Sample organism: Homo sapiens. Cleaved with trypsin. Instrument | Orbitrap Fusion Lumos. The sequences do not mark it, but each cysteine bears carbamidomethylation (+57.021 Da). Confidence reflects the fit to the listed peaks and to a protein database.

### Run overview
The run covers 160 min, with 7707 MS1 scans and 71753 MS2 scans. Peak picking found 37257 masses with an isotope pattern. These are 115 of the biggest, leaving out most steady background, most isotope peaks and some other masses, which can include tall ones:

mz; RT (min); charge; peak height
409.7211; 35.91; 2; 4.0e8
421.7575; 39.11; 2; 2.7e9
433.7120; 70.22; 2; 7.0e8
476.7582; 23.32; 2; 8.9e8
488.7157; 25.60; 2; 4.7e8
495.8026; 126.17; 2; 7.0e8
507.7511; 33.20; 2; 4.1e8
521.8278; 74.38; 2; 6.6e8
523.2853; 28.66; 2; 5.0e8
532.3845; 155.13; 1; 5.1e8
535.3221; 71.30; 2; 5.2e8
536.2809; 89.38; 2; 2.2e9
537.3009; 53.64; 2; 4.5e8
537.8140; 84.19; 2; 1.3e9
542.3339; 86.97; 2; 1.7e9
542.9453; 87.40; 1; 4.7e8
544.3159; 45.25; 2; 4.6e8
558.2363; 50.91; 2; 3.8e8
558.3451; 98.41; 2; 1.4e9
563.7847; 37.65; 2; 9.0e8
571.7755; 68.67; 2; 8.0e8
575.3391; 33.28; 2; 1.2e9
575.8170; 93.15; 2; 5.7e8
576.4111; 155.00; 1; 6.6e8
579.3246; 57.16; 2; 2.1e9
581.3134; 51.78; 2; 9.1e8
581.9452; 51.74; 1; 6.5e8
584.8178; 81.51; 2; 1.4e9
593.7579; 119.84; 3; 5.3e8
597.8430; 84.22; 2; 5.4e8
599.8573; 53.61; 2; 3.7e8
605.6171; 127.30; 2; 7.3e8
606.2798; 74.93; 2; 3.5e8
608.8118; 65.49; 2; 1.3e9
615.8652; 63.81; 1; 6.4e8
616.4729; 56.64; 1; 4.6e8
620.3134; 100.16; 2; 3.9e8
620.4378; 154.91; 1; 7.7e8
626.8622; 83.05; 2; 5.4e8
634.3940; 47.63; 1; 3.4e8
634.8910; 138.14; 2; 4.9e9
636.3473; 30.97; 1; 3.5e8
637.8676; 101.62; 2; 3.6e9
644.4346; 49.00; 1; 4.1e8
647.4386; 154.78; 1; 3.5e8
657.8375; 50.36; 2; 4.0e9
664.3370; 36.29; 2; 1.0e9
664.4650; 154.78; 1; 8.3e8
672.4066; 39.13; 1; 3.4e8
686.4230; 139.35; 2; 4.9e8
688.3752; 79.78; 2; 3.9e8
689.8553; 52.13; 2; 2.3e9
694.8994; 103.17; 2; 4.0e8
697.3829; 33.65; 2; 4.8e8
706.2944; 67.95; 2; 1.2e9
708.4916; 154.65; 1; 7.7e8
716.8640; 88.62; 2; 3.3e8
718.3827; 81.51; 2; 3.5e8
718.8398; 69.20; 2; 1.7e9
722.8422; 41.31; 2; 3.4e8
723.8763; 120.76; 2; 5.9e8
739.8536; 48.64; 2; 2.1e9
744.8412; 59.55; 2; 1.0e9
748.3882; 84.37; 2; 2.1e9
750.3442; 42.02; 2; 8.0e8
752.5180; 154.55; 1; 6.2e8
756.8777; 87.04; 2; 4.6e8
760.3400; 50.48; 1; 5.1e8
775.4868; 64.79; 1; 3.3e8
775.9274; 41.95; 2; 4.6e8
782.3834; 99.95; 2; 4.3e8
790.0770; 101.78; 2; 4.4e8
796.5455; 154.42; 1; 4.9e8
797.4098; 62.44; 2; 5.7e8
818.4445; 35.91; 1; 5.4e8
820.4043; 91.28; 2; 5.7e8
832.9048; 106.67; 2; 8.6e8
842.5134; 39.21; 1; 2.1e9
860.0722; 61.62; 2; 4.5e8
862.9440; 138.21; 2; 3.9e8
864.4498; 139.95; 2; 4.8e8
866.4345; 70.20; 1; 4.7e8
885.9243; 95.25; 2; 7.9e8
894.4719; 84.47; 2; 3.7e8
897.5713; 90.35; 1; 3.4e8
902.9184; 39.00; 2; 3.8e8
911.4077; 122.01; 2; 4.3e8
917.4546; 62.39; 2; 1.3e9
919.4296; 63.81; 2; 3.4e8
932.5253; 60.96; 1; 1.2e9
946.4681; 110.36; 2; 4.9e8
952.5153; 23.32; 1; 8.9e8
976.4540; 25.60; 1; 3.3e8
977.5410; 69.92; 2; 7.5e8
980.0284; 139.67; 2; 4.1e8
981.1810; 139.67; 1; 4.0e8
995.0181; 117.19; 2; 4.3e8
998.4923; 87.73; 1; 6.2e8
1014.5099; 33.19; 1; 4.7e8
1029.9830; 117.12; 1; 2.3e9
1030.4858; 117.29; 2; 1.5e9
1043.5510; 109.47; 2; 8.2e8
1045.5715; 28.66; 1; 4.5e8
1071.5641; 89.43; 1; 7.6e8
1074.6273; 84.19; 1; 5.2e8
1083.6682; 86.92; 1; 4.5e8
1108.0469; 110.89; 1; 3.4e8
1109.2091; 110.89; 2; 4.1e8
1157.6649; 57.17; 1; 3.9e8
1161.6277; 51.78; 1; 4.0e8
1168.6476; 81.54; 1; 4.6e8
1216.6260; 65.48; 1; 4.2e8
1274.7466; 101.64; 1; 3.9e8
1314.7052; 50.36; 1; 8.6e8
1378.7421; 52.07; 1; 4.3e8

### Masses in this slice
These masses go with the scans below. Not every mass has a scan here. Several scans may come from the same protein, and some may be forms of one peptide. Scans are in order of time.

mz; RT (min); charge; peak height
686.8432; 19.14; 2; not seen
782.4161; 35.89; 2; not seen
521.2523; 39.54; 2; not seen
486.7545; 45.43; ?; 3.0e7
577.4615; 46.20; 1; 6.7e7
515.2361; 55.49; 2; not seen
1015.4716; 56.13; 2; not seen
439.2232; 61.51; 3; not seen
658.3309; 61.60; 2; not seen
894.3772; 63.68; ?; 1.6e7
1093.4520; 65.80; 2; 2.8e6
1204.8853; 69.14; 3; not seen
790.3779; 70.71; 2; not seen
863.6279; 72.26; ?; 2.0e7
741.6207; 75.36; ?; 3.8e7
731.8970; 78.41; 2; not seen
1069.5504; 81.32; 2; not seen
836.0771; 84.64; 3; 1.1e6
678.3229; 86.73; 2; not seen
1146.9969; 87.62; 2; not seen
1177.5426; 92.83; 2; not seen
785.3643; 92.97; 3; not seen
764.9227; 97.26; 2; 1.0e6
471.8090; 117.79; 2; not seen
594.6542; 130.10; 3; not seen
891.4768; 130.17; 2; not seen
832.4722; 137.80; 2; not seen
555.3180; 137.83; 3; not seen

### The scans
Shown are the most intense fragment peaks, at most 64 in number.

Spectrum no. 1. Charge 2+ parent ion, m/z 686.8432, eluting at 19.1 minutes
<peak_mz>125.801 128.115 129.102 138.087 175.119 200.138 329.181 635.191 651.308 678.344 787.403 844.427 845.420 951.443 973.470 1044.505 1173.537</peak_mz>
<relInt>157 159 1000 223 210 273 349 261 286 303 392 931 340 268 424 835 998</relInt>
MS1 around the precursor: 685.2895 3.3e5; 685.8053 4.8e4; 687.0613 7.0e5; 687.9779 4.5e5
Ion assignments: 1173.537 [y13], 844.427 [y10], 1044.505 [y12], 973.470 [y11], 787.403 [y9], 329.181 [b3], 200.138 [b2], 175.119 [y1]
Candidate: AKEAEGGAATAGPSR [90%]

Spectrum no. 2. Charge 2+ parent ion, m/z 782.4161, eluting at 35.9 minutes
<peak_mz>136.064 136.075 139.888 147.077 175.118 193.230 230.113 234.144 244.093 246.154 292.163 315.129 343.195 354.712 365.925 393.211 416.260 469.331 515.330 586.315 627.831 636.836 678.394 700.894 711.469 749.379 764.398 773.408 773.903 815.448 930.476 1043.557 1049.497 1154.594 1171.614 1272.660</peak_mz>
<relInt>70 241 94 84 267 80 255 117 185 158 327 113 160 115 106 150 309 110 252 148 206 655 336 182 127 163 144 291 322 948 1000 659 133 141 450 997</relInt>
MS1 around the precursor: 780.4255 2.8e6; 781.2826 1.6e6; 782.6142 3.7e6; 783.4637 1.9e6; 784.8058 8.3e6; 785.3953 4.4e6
Ion assignments: 930.476 [y8], 1272.660 [y11], 815.448 [y7], 1043.557 [y9], 636.836 [y11^2], 1171.614 [y10], 678.394 [y6], 292.163 [b2], 773.903 [p-NH3^2], 416.260 [y4], 773.408 [p-H2O^2], 175.118 [y1], 230.113 [int TQ], 515.330 [y5], 136.075 [immonium Y], 627.831 [y11-H2O^2], 749.379 [b6], 343.195 [int TQI], 246.154 [y2], 393.211 [b3], 586.315 [y10^2], 1154.594 [y10-NH3], 1049.497 [b8]
Candidate: YKTQIDHYVGIAR [99%]

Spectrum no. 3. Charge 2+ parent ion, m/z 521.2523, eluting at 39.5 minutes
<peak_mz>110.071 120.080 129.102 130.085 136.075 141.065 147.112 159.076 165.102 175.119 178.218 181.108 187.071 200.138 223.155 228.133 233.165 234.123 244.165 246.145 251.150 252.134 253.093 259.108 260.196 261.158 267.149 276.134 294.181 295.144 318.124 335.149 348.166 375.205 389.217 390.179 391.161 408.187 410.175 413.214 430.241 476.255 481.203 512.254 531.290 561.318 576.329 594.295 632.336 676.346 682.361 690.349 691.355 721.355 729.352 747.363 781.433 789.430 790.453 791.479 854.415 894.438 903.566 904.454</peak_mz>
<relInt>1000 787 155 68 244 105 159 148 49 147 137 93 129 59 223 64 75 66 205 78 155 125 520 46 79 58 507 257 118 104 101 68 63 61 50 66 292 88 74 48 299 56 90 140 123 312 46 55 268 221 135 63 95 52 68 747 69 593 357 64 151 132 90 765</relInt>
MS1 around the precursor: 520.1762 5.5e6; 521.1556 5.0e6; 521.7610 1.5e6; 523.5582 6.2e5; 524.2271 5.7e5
Ion assignments: 120.080 [immonium F], 747.363 [y7], 267.149 [a2], 430.241 [y4], 632.336 [y6], 175.119 [y1], 512.254 [p-H2O^2], 894.438 [y8], 531.290 [y5], 295.144 [b2], 410.175 [b3], 729.352 [y7-H2O], 413.214 [y4-NH3]
Candidate: FFDTTPTGR [99%]
Apparently also in the isolation window: HDLDLICR, 2+, precursor 521.26. Ions: 253.093 [b2], 335.149 [y2], 481.203 [b4], 561.318 [y4], 676.346 [y5], 789.430 [y6], 904.454 [y7]

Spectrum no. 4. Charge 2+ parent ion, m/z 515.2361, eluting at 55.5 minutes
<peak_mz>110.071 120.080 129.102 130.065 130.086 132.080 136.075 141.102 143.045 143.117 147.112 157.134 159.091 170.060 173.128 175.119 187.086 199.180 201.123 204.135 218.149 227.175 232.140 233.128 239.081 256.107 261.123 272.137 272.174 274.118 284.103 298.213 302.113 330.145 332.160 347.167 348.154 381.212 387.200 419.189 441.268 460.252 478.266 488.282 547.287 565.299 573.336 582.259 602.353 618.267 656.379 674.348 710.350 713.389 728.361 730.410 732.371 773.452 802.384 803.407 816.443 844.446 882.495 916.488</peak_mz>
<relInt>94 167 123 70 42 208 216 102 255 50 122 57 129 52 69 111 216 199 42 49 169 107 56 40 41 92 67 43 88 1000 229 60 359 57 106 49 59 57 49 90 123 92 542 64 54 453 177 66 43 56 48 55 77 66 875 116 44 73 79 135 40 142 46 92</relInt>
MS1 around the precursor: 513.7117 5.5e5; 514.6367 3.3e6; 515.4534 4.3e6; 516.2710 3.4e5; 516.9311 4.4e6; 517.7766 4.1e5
Ion assignments: 274.118 [a2], 728.361 [y6], 478.266 [y4], 565.299 [y5], 302.113 [b2], 284.103 [b2-H2O], 136.075 [immonium Y], 218.149 [y2], 159.091 [immonium W], 129.102 [y1-H2O], 147.112 [y1], 332.160 [int PYA], 460.252 [y4-H2O], 419.189 [int SPYA], 710.350 [y6-H2O], 261.123 [int PY], 348.154 [int YSP], 381.212 [y3], 330.145 [int YSP-H2O], 547.287 [y5-H2O], 130.086 [y1-NH3], 201.123 [y2-NH3], 233.128 [int PY-CO]
Candidate: DWYSPYAK [99%]

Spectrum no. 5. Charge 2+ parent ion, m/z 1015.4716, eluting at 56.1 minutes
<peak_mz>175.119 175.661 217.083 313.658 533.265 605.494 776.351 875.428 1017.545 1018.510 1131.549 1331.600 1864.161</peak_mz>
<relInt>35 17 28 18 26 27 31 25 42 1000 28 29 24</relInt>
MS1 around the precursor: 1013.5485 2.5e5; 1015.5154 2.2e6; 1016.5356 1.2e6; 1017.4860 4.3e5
Ion assignments: 1018.510 [y10]
Candidate: DLSFQEEYSTLFPASAQP [60%]; or none of these [40%]

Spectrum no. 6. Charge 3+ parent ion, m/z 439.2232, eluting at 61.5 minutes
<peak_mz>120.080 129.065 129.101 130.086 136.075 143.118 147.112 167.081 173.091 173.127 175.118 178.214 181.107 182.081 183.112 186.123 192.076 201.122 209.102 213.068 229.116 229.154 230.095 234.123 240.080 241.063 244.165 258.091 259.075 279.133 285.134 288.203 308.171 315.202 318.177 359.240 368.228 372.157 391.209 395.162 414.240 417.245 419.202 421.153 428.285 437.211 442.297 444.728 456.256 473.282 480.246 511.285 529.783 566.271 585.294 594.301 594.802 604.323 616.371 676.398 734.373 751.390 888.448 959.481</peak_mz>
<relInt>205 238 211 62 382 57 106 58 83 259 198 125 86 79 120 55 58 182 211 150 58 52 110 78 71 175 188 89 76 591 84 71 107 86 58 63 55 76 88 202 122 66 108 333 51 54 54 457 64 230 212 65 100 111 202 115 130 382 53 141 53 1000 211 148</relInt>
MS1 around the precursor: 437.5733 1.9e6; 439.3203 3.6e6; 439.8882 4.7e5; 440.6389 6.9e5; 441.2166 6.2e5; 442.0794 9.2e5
Ion assignments: 751.390 [y6], 444.728 [y7^2], 604.323 [y5], 129.065 [b2], 473.282 [y4], 480.246 [y8^2], 209.102 [int AH], 888.448 [y7], 120.080 [immonium F], 585.294 [y10-H2O^2], 175.118 [y1], 201.122 [int EV-CO], 959.481 [y8], 594.802 [y10^2 13C], 594.301 [y10^2], 308.171 [int VAH], 529.783 [y9^2], 181.107 [int AH-CO], 285.134 [int HF], 288.203 [y2], 456.256 [y4-NH3], 359.240 [y3], 229.116 [int EV], 437.211 [int EVAH]
Candidate: GAEVAHFMNALR [99%]

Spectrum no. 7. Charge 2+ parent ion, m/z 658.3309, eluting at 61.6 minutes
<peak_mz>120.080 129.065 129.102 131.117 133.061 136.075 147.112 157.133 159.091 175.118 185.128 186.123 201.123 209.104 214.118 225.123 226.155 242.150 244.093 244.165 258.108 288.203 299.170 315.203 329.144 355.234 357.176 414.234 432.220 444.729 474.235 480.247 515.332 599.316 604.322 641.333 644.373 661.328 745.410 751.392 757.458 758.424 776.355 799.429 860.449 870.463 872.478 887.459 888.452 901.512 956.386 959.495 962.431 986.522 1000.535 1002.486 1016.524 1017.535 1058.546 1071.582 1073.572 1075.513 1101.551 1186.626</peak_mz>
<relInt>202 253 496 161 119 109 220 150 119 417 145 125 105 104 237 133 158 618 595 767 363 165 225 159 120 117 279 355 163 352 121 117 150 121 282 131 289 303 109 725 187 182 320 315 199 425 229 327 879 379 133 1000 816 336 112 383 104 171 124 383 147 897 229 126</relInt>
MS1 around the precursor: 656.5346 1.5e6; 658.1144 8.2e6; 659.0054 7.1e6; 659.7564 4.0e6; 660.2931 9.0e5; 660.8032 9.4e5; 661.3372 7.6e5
Same neutral mass as scan 6, in a different charge state and at about the same time. The peaks in common include that scan's y1, y2, y5, y6, y7, y7^2, y8 and y8^2.
Ion assignments: 959.495 [y8], 888.452 [y7], 751.392 [y6], 175.118 [y1], 258.108 [b3], 444.729 [y7^2], 604.322 [y5], 357.176 [b4], 129.065 [b2], 299.170 [int NAL], 120.080 [immonium F], 288.203 [y2], 1058.546 [y9], 480.247 [y8^2]
Candidate: GAEVAHFMNALR [99%]

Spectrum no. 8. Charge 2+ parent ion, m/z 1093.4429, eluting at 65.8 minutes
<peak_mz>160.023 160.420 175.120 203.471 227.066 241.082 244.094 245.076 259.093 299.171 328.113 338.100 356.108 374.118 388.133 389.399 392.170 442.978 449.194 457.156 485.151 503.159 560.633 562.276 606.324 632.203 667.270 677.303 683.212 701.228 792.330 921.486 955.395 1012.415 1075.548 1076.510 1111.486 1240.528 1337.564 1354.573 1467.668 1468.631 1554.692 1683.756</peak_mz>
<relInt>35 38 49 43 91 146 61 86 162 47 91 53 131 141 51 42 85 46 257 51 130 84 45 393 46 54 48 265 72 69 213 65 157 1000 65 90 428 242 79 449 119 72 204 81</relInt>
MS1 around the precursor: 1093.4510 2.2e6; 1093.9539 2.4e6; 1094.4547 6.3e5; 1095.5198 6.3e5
Ion assignments: 1012.415 [y9], 1354.573 [y12], 1111.486 [y10], 562.276 [y5], 677.303 [y6], 449.194 [y4], 1240.528 [y11], 792.330 [y7], 1554.692 [y14], 259.093 [int EE], 955.395 [y8], 241.082 [int EE-H2O], 374.118 [b3], 356.108 [b3-H2O], 485.151 [b4-H2O], 1467.668 [y13], 227.066 [b2-H2O], 245.076 [b2], 392.170 [y3], 503.159 [b4], 701.228 [b6-H2O], 244.094 [int NE], 632.203 [b5], 388.133 [int EEE], 175.120 [y1]
Candidate: EDEEESLNEVGYDDIGGCR [99%]

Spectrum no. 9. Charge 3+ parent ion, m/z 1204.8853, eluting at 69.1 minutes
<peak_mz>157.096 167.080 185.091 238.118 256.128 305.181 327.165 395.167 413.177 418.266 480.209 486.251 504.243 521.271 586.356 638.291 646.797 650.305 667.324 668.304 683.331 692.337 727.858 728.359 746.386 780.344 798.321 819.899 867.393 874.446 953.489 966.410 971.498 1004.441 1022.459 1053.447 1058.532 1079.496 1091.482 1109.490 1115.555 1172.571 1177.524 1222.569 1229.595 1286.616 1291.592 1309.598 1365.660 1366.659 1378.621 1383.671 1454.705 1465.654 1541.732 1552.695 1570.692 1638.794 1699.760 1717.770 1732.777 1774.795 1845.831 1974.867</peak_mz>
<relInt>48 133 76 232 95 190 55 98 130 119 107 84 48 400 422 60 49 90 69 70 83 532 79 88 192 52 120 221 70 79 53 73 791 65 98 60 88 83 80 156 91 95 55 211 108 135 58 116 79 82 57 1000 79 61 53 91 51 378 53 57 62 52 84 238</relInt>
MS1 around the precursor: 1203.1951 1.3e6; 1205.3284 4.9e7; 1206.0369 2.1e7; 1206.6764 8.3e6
Ion assignments: 1383.671 [y16], 971.498 [y10], 692.337 [y16^2], 586.356 [y6], 1638.794 [y19], 1974.867 [b20], 238.118 [int PSA-H2O], 819.899 [y19^2], 1222.569 [b12], 746.386 [y7], 305.181 [y3], 1109.490 [b11], 1286.616 [y15], 167.080 [int PS-H2O], 413.177 [int PGGGGS], 418.266 [y4], 1309.598 [b13], 1229.595 [y14], 480.209 [b5-H2O], 1022.459 [b10], 256.128 [int PSA], 1172.571 [y13], 1115.555 [y12], 1552.695 [b16-H2O], 728.359 [y17^2 13C], 1058.532 [y11], 1845.831 [b19], 486.251 [y10^2], 683.331 [y16-H2O^2], 1366.659 [y16-NH3], 1091.482 [b11-H2O], 727.858 [y17^2], 1454.705 [y17], 874.446 [y9], 1365.660 [y16-H2O], 185.091 [int PS], 867.393 [b9-H2O], 1004.441 [b10-H2O], 1465.654 [b15-H2O], 1291.592 [b13-H2O], 1717.770 [b17], 1378.621 [b14-H2O], 327.165 [int PSAA], 953.489 [y10-H2O], 1699.760 [b17-H2O], 1541.732 [y18], 780.344 [b8-H2O], 1774.795 [b18], 1570.692 [b16], 646.797 [b13-NH3^2], 157.096 [int PS-CO]
Candidate: [+42.0106]-AEPSAATQSHSISSSSFGAEPSAPGGGGSPGACPALGTK [99%]

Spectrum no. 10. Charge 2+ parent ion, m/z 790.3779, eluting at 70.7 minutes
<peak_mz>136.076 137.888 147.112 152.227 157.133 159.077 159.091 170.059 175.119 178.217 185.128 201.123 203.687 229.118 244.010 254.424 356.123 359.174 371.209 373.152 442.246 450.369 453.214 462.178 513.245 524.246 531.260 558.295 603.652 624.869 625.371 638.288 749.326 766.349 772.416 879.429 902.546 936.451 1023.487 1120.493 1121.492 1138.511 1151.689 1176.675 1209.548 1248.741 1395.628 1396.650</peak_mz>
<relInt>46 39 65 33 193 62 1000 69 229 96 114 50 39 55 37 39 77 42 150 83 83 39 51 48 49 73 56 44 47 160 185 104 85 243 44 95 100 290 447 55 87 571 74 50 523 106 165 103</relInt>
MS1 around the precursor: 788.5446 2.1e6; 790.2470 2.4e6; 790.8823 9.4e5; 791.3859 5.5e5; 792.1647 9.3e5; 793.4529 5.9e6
Ion assignments: 159.091 [immonium W], 1138.511 [y10], 1209.548 [y11], 1023.487 [y9], 936.451 [y8], 766.349 [y6], 175.119 [y1], 157.133 [a2], 1395.628 [y12], 371.209 [b3], 185.128 [b2], 638.288 [y5], 879.429 [y7], 1121.492 [y10-NH3], 749.326 [y6-NH3], 442.246 [b4], 373.152 [int WAD], 524.246 [y4], 1120.493 [y10-H2O], 136.076 [immonium Y]
Candidate: ALWADSGIQNAYDR [99%]

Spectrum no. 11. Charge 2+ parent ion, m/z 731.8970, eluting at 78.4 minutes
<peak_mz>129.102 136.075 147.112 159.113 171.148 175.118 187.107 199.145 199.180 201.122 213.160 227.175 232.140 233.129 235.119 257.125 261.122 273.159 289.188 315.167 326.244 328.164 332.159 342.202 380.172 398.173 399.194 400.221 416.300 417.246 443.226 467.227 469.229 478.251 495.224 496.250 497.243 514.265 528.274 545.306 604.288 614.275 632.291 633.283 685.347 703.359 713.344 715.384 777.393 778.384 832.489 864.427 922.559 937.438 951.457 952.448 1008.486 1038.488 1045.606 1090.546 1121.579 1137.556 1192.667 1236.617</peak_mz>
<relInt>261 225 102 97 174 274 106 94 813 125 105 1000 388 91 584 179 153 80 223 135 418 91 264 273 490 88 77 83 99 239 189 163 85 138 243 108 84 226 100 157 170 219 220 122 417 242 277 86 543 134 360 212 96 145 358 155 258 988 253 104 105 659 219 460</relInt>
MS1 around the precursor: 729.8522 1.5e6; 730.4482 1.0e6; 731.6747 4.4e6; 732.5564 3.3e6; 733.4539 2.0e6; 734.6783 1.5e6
Ion assignments: 227.175 [b2], 1038.488 [y10], 199.180 [a2], 1137.556 [y11], 777.393 [y7], 1236.617 [y12], 326.244 [b3], 232.140 [y2], 951.457 [y9], 175.118 [y1], 136.075 [immonium Y], 864.427 [y8], 171.148 [int VV-CO], 467.227 [y9-H2O^2], 261.122 [int PY], 187.107 [int VS], 213.160 [int LV], 159.113 [int VS-CO], 199.145 [int VV], 233.129 [int PY-CO]
Candidate: LLVVSSSPYLGDGR [99%]
Apparently also in the isolation window: GVIFNVTTVDLKR, 2+, precursor 731.42. Ions: 416.300 [y3], 832.489 [y7], 1045.606 [y9], 1192.667 [y10]

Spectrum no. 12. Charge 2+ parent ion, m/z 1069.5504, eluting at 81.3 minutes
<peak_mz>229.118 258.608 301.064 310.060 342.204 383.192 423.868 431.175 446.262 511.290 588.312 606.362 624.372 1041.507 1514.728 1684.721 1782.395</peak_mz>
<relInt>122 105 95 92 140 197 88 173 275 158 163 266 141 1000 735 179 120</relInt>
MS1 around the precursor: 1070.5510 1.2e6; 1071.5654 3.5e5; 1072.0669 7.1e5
Ion assignments: 1514.728 [y13], 606.362 [b6-H2O], 383.192 [b4], 588.312 [y5], 511.290 [b5], 624.372 [b6], 229.118 [int ID]
Candidate: PGIDKLPIEETLEDSPQTR [60%]; or none of these [40%]

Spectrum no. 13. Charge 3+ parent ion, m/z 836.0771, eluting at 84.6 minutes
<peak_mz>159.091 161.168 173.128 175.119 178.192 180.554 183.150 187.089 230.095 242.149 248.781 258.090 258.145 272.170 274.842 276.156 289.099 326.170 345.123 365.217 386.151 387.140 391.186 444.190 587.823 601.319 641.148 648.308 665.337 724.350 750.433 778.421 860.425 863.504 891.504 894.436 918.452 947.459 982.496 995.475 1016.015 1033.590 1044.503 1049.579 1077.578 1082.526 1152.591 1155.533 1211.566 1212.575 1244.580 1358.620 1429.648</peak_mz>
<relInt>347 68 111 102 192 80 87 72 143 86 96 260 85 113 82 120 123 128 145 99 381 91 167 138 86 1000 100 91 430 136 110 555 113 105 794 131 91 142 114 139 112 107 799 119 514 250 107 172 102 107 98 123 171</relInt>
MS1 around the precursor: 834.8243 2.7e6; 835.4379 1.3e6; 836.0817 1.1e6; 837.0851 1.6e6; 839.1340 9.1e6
Ion assignments: 601.319 [y5], 1044.503 [y9], 891.504 [b8], 778.421 [b7], 1077.578 [b9], 665.337 [b6], 386.151 [int PCQ], 159.091 [immonium W], 258.090 [int PC], 1155.533 [y10-NH3], 1429.648 [y12], 391.186 [y3], 345.123 [int PSC], 230.095 [int PC-CO], 947.459 [y8], 444.190 [int PSCV], 326.170 [int PLD], 289.099 [int CQ], 276.156 [y2], 860.425 [y7], 863.504 [a8], 648.308 [b6-NH3], 242.149 [int LQ], 587.823 [b10^2], 258.145 [y2-H2O], 187.089 [y3-H2O^2]
Candidate: TGLQHQIIWPCQPSCVPLDEK [99%]

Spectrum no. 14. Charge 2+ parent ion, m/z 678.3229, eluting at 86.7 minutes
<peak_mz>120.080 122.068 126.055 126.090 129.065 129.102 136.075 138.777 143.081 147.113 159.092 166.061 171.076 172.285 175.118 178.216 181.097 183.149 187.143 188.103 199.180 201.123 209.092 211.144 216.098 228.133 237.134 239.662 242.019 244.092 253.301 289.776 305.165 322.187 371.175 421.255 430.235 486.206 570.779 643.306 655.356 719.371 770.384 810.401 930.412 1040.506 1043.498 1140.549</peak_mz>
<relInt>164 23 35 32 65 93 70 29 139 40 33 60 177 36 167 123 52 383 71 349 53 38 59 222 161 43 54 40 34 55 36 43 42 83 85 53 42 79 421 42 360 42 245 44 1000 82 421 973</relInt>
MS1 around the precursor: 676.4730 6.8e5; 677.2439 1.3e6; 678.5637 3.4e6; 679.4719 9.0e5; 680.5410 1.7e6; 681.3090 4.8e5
Ion assignments: 930.412 [y7], 1140.549 [y9], 570.779 [y9^2], 1043.498 [y8], 183.149 [int PL-CO], 655.356 [y5], 188.103 [a2], 770.384 [y6], 211.144 [int PL], 175.118 [y1], 120.080 [immonium F], 216.098 [b2], 371.175 [int PLC], 322.187 [y2], 421.255 [y3]
Candidate: NTPLCDSFVFR [99%]

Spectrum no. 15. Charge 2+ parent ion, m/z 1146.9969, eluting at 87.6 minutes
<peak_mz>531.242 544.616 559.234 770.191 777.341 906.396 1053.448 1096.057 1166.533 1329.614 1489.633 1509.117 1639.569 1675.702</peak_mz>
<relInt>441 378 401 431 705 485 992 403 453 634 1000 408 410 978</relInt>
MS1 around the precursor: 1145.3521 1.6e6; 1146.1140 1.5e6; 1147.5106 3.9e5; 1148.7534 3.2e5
Ion assignments: 1489.633 [y12], 1053.448 [y9], 777.341 [y7], 1329.614 [y11], 906.396 [y8], 1166.533 [y10], 531.242 [b5], 559.234 [y5-NH3]
Candidate: SESNLSSVCYIFESNNEGEK [90%]

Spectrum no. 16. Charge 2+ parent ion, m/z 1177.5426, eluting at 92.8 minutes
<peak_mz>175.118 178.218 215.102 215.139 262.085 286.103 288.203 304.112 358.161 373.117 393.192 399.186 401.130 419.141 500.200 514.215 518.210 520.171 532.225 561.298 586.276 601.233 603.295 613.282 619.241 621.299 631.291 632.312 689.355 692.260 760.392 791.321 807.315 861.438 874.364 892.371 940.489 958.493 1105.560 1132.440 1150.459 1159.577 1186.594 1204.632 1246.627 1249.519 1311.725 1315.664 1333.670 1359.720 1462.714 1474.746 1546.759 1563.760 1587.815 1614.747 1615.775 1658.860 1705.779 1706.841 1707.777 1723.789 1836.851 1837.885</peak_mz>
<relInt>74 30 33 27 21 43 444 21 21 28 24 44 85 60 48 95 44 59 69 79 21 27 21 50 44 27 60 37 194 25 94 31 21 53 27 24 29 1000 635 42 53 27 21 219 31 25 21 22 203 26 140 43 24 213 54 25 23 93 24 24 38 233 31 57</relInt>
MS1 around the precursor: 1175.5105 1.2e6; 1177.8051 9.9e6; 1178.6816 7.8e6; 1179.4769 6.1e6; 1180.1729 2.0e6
Ion assignments: 958.493 [y10], 1105.560 [y11], 288.203 [y2], 1723.789 [y16], 1204.632 [y12], 1563.760 [y15], 1333.670 [y13], 689.355 [y7], 1462.714 [y14], 760.392 [y8], 561.298 [y5], 175.118 [y1], 631.291 [b6], 419.141 [int DSDT], 520.171 [int CTEE], 861.438 [y9], 1150.459 [b10], 613.282 [b6-H2O], 500.200 [b5-H2O], 518.210 [b5], 286.103 [int SDT-H2O], 1132.440 [b10-H2O], 215.102 [b2], 791.321 [b7], 940.489 [y10-H2O], 874.364 [b8-H2O], 215.139 [int TL], 1249.519 [b11], 892.371 [b8], 1705.779 [y16-H2O], 1315.664 [y13-H2O], 603.295 [a6], 262.085 [int CT], 358.161 [int EEV], 304.112 [int SDT]
Candidate: VDSDTLCTEEVFPTAGAGTDLR [99%]

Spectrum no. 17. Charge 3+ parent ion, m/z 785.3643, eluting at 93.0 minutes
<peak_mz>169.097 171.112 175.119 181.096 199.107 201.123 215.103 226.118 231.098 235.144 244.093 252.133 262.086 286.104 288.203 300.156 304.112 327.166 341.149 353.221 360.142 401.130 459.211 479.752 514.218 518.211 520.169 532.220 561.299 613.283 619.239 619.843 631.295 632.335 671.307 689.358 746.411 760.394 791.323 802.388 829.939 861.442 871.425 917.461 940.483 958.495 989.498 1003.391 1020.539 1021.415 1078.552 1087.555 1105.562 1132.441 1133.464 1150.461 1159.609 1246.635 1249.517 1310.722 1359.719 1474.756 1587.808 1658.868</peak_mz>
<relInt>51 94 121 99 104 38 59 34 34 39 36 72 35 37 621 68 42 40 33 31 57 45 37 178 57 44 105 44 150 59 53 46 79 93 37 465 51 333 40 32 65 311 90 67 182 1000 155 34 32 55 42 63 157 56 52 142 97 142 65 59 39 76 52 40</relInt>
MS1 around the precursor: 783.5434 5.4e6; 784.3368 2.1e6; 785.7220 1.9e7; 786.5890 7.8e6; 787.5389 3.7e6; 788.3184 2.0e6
The same neutral mass as scan 16, at another charge and at about the same time. Recurring here: that scan's y1, y2, y5, y7, y8, y9, y10 and y11.
Ion assignments: 958.495 [y10], 288.203 [y2], 689.358 [y7], 760.394 [y8], 861.442 [y9], 940.483 [y10-H2O], 479.752 [y10^2], 1105.562 [y11], 561.299 [y5], 1150.461 [b10], 175.119 [y1], 520.169 [int CTEE], 199.107 [int PT], 181.096 [int PT-H2O], 171.112 [int PT-CO], 632.335 [y6], 631.295 [b6], 1249.517 [b11], 1087.555 [y11-H2O], 215.103 [b2], 613.283 [b6-H2O], 360.142 [int TEE], 1132.441 [b10-H2O], 1021.415 [b9], 518.211 [b5], 304.112 [int SDT], 791.323 [b7], 327.166 [int PTAG], 459.211 [int TEEV], 286.104 [int SDT-H2O], 262.086 [int CT], 231.098 [int TE]
Candidate: VDSDTLCTEEVFPTAGAGTDLR [99%]
Apparently also in the isolation window: GGEDGPAIAIDLSGINETNDLKR, 3+, precursor 785.73. Ions: 244.093 [b3], 746.411 [y6], 989.498 [y8], 1159.609 [y10], 1246.635 [y11], 1359.719 [y12], 1474.756 [y13], 1658.868 [y15]

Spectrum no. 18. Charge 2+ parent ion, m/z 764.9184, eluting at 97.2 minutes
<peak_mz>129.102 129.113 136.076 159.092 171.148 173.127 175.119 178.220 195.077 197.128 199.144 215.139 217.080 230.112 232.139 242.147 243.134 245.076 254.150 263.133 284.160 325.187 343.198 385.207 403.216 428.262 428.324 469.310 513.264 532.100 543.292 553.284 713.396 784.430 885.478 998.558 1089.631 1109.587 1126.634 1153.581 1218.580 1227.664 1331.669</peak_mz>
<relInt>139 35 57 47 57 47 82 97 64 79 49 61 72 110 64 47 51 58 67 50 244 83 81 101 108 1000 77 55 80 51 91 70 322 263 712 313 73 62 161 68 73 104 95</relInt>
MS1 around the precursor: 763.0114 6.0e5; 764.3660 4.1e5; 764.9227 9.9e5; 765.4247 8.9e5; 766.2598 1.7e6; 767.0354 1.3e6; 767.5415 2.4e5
Ion assignments: 885.478 [b8], 284.160 [b3-H2O], 1126.634 [y10], 129.102 [y1-H2O], 403.216 [b4], 1227.664 [y11], 385.207 [b4-H2O], 1109.587 [y10-NH3], 129.113 [immonium R]
Candidate: STLTPTQRESIPAK [60%]; or none of these [40%]

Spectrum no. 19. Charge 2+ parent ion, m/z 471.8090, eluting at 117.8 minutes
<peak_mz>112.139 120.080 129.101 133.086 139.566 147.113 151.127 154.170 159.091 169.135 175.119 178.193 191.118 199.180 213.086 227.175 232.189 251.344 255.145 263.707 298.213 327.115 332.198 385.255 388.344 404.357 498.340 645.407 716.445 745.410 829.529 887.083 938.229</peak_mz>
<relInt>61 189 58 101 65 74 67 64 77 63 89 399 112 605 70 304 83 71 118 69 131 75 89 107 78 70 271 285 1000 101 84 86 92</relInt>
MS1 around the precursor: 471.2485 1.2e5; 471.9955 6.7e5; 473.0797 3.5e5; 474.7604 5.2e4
Ion assignments: 716.445 [y6], 199.180 [a2], 227.175 [b2], 645.407 [y5], 498.340 [y4], 120.080 [immonium F], 298.213 [b3], 255.145 [y2-NH3], 385.255 [y3], 175.119 [y1], 332.198 [int LAF], 829.529 [y7]
Candidate: LLAFLLPR [99%]

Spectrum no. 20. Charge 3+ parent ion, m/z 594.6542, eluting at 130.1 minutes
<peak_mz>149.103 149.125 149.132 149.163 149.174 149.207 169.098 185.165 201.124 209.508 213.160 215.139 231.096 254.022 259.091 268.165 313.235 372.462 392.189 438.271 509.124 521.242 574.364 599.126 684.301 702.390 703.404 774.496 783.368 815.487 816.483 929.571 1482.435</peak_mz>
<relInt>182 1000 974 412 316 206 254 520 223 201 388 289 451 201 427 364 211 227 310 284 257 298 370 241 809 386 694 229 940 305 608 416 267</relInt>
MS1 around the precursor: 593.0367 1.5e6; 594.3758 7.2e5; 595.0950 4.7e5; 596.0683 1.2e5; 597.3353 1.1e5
Ion assignments: 783.368 [y6], 684.301 [y5], 185.165 [a2], 213.160 [b2], 268.165 [int PAV], 392.189 [y3], 521.242 [y4], 438.271 [int PAVGI]
Candidate: VLPAVGISYVVYENMK [90%]

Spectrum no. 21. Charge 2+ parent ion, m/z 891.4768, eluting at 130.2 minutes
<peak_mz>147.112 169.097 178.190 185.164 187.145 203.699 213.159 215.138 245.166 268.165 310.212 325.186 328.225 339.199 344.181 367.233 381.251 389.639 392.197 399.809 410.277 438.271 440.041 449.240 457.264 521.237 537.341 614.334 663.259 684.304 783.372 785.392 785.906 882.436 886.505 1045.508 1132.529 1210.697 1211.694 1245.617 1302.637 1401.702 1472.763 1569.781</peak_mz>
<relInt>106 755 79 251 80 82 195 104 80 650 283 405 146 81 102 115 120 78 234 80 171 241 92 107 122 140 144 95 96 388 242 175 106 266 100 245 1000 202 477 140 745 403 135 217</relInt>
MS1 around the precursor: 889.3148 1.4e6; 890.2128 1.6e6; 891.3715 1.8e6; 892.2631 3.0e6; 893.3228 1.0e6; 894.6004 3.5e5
Same neutral mass as scan 20, in a different charge state and at about the same time. The peaks in common include scan 20's b2, y3, y4, y5 and y6.
Ion assignments: 1132.529 [y9], 169.097 [int PA], 1302.637 [y11], 268.165 [int PAV], 325.186 [int PAVG], 1401.702 [y12], 684.304 [y5], 310.212 [b3], 882.436 [y7], 185.164 [a2], 1045.508 [y8], 783.372 [y6], 438.271 [int PAVGI], 392.197 [y3], 1569.781 [y14], 213.159 [b2], 785.392 [y14^2], 537.341 [b6], 521.237 [y4], 1245.617 [y10], 1472.763 [y13], 381.251 [b4], 449.240 [int SYVV], 147.112 [y1]
Candidate: VLPAVGISYVVYENMK [99%]

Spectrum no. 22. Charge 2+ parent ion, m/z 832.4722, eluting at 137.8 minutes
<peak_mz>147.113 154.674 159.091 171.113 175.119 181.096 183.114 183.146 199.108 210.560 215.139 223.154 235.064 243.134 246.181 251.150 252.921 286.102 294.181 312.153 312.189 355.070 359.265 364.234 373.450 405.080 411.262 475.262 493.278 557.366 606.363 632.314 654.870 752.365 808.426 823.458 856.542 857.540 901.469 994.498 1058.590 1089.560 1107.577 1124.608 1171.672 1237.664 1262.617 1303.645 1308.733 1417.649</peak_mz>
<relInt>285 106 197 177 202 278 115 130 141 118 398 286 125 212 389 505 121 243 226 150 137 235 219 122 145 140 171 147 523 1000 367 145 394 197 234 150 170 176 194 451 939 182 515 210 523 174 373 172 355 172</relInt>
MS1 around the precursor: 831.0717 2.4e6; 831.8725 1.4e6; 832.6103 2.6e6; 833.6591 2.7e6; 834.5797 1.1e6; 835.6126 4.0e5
Ion assignments: 557.366 [y5], 1058.590 [y9], 1171.672 [y10], 493.278 [b4], 1107.577 [b9], 251.150 [int IH], 994.498 [b8], 215.139 [a2], 654.870 [y11^2], 246.181 [y2], 606.363 [b5], 1308.733 [y11], 223.154 [int IH-CO], 147.113 [y1], 181.096 [int PT-H2O], 808.426 [b7], 294.181 [int LPT-H2O], 359.265 [y3], 243.134 [b2], 159.091 [immonium W], 171.113 [int PT-CO], 411.262 [int PTLV], 475.262 [b4-H2O], 199.108 [int PT], 312.189 [int LPT], 364.234 [int LIH]
Candidate: ELIHISDWLPTLVK [99%]

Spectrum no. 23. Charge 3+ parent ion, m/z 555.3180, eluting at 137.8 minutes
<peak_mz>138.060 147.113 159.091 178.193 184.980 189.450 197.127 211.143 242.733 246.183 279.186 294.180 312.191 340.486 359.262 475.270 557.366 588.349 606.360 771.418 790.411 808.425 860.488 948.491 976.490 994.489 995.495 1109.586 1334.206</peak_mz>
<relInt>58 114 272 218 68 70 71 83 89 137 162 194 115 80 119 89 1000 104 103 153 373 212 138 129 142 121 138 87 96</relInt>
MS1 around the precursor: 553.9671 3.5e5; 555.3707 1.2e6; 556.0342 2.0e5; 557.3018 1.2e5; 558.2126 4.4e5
Same neutral mass as scan 22, at another charge and at about the same time. The peaks in common include that scan's b5, b7, b8, y1, y2, y3 and y5.
Ion assignments: 557.366 [y5], 790.411 [b7-H2O], 159.091 [immonium W], 808.425 [b7], 294.180 [int LPT-H2O], 279.186 [y5^2], 976.490 [b8-H2O], 995.495 [b8 13C], 246.183 [y2], 994.489 [b8], 359.262 [y3], 312.191 [int LPT], 147.113 [y1], 588.349 [b5-H2O], 606.360 [b5], 475.270 [b4-H2O], 211.143 [int LP]
Candidate: ELIHISDWLPTLVK [99%]

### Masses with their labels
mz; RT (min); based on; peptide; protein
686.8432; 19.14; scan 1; AKEAEGGAATAGPSR; VPS18
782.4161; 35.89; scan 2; YKTQIDHYVGIAR; RTN3
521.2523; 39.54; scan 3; FFDTTPTGR; ABCC5 (or a close relative)
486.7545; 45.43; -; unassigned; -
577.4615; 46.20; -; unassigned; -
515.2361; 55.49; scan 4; DWYSPYAK; PLD5
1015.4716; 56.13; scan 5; DLSFQEEYSTLFPASAQP (uncertain); SYNGR1 (or a close relative), if the peptide is right
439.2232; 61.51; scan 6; GAEVAHFMNALR; NT5E
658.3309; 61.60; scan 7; GAEVAHFMNALR; NT5E
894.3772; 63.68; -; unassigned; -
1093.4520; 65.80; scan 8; EDEEESLNEVGYDDIGGCR; VCP
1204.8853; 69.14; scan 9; [+42.0106]-AEPSAATQSHSISSSSFGAEPSAPGGGGSPGACPALGTK; RTN3
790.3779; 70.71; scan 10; ALWADSGIQNAYDR; GNA13
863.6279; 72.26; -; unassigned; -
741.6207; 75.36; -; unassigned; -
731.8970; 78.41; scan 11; LLVVSSSPYLGDGR; MROH1
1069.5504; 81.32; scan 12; PGIDKLPIEETLEDSPQTR (uncertain); APPL1, if the peptide is right
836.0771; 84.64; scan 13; TGLQHQIIWPCQPSCVPLDEK; ARSB
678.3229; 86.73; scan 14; NTPLCDSFVFR; ACSL3
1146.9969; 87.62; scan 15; SESNLSSVCYIFESNNEGEK; APPL1
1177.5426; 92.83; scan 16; VDSDTLCTEEVFPTAGAGTDLR; NDUFS1
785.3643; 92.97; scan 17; VDSDTLCTEEVFPTAGAGTDLR; NDUFS1
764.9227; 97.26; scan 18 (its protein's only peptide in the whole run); STLTPTQRESIPAK (uncertain); NCOR1, if the peptide is right (rests on one peptide)
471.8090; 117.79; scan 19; LLAFLLPR; MROH1
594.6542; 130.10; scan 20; VLPAVGISYVVYENMK; SLC25A24
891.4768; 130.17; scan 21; VLPAVGISYVVYENMK; SLC25A24
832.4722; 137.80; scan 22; ELIHISDWLPTLVK; ARSB
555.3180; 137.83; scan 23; ELIHISDWLPTLVK; ARSB

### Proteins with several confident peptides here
- Scans 2 and 9: 2 peptides of Reticulon-3 (RTN3, O95197). These scans cover residues 2-40 and 997-1009 of its 1032 residues.
- Scans 11 and 19: 2 peptides of Maestro heat-like repeat-containing protein family member 1 (MROH1, Q8NDA8). These scans cover residues 350-357 and 543-556 of its 1641 residues.
- Scans 13, 22 and 23: 2 peptides of Arylsulfatase B (ARSB, P15848). These scans cover residues 107-127 and 346-359 of its 533 residues.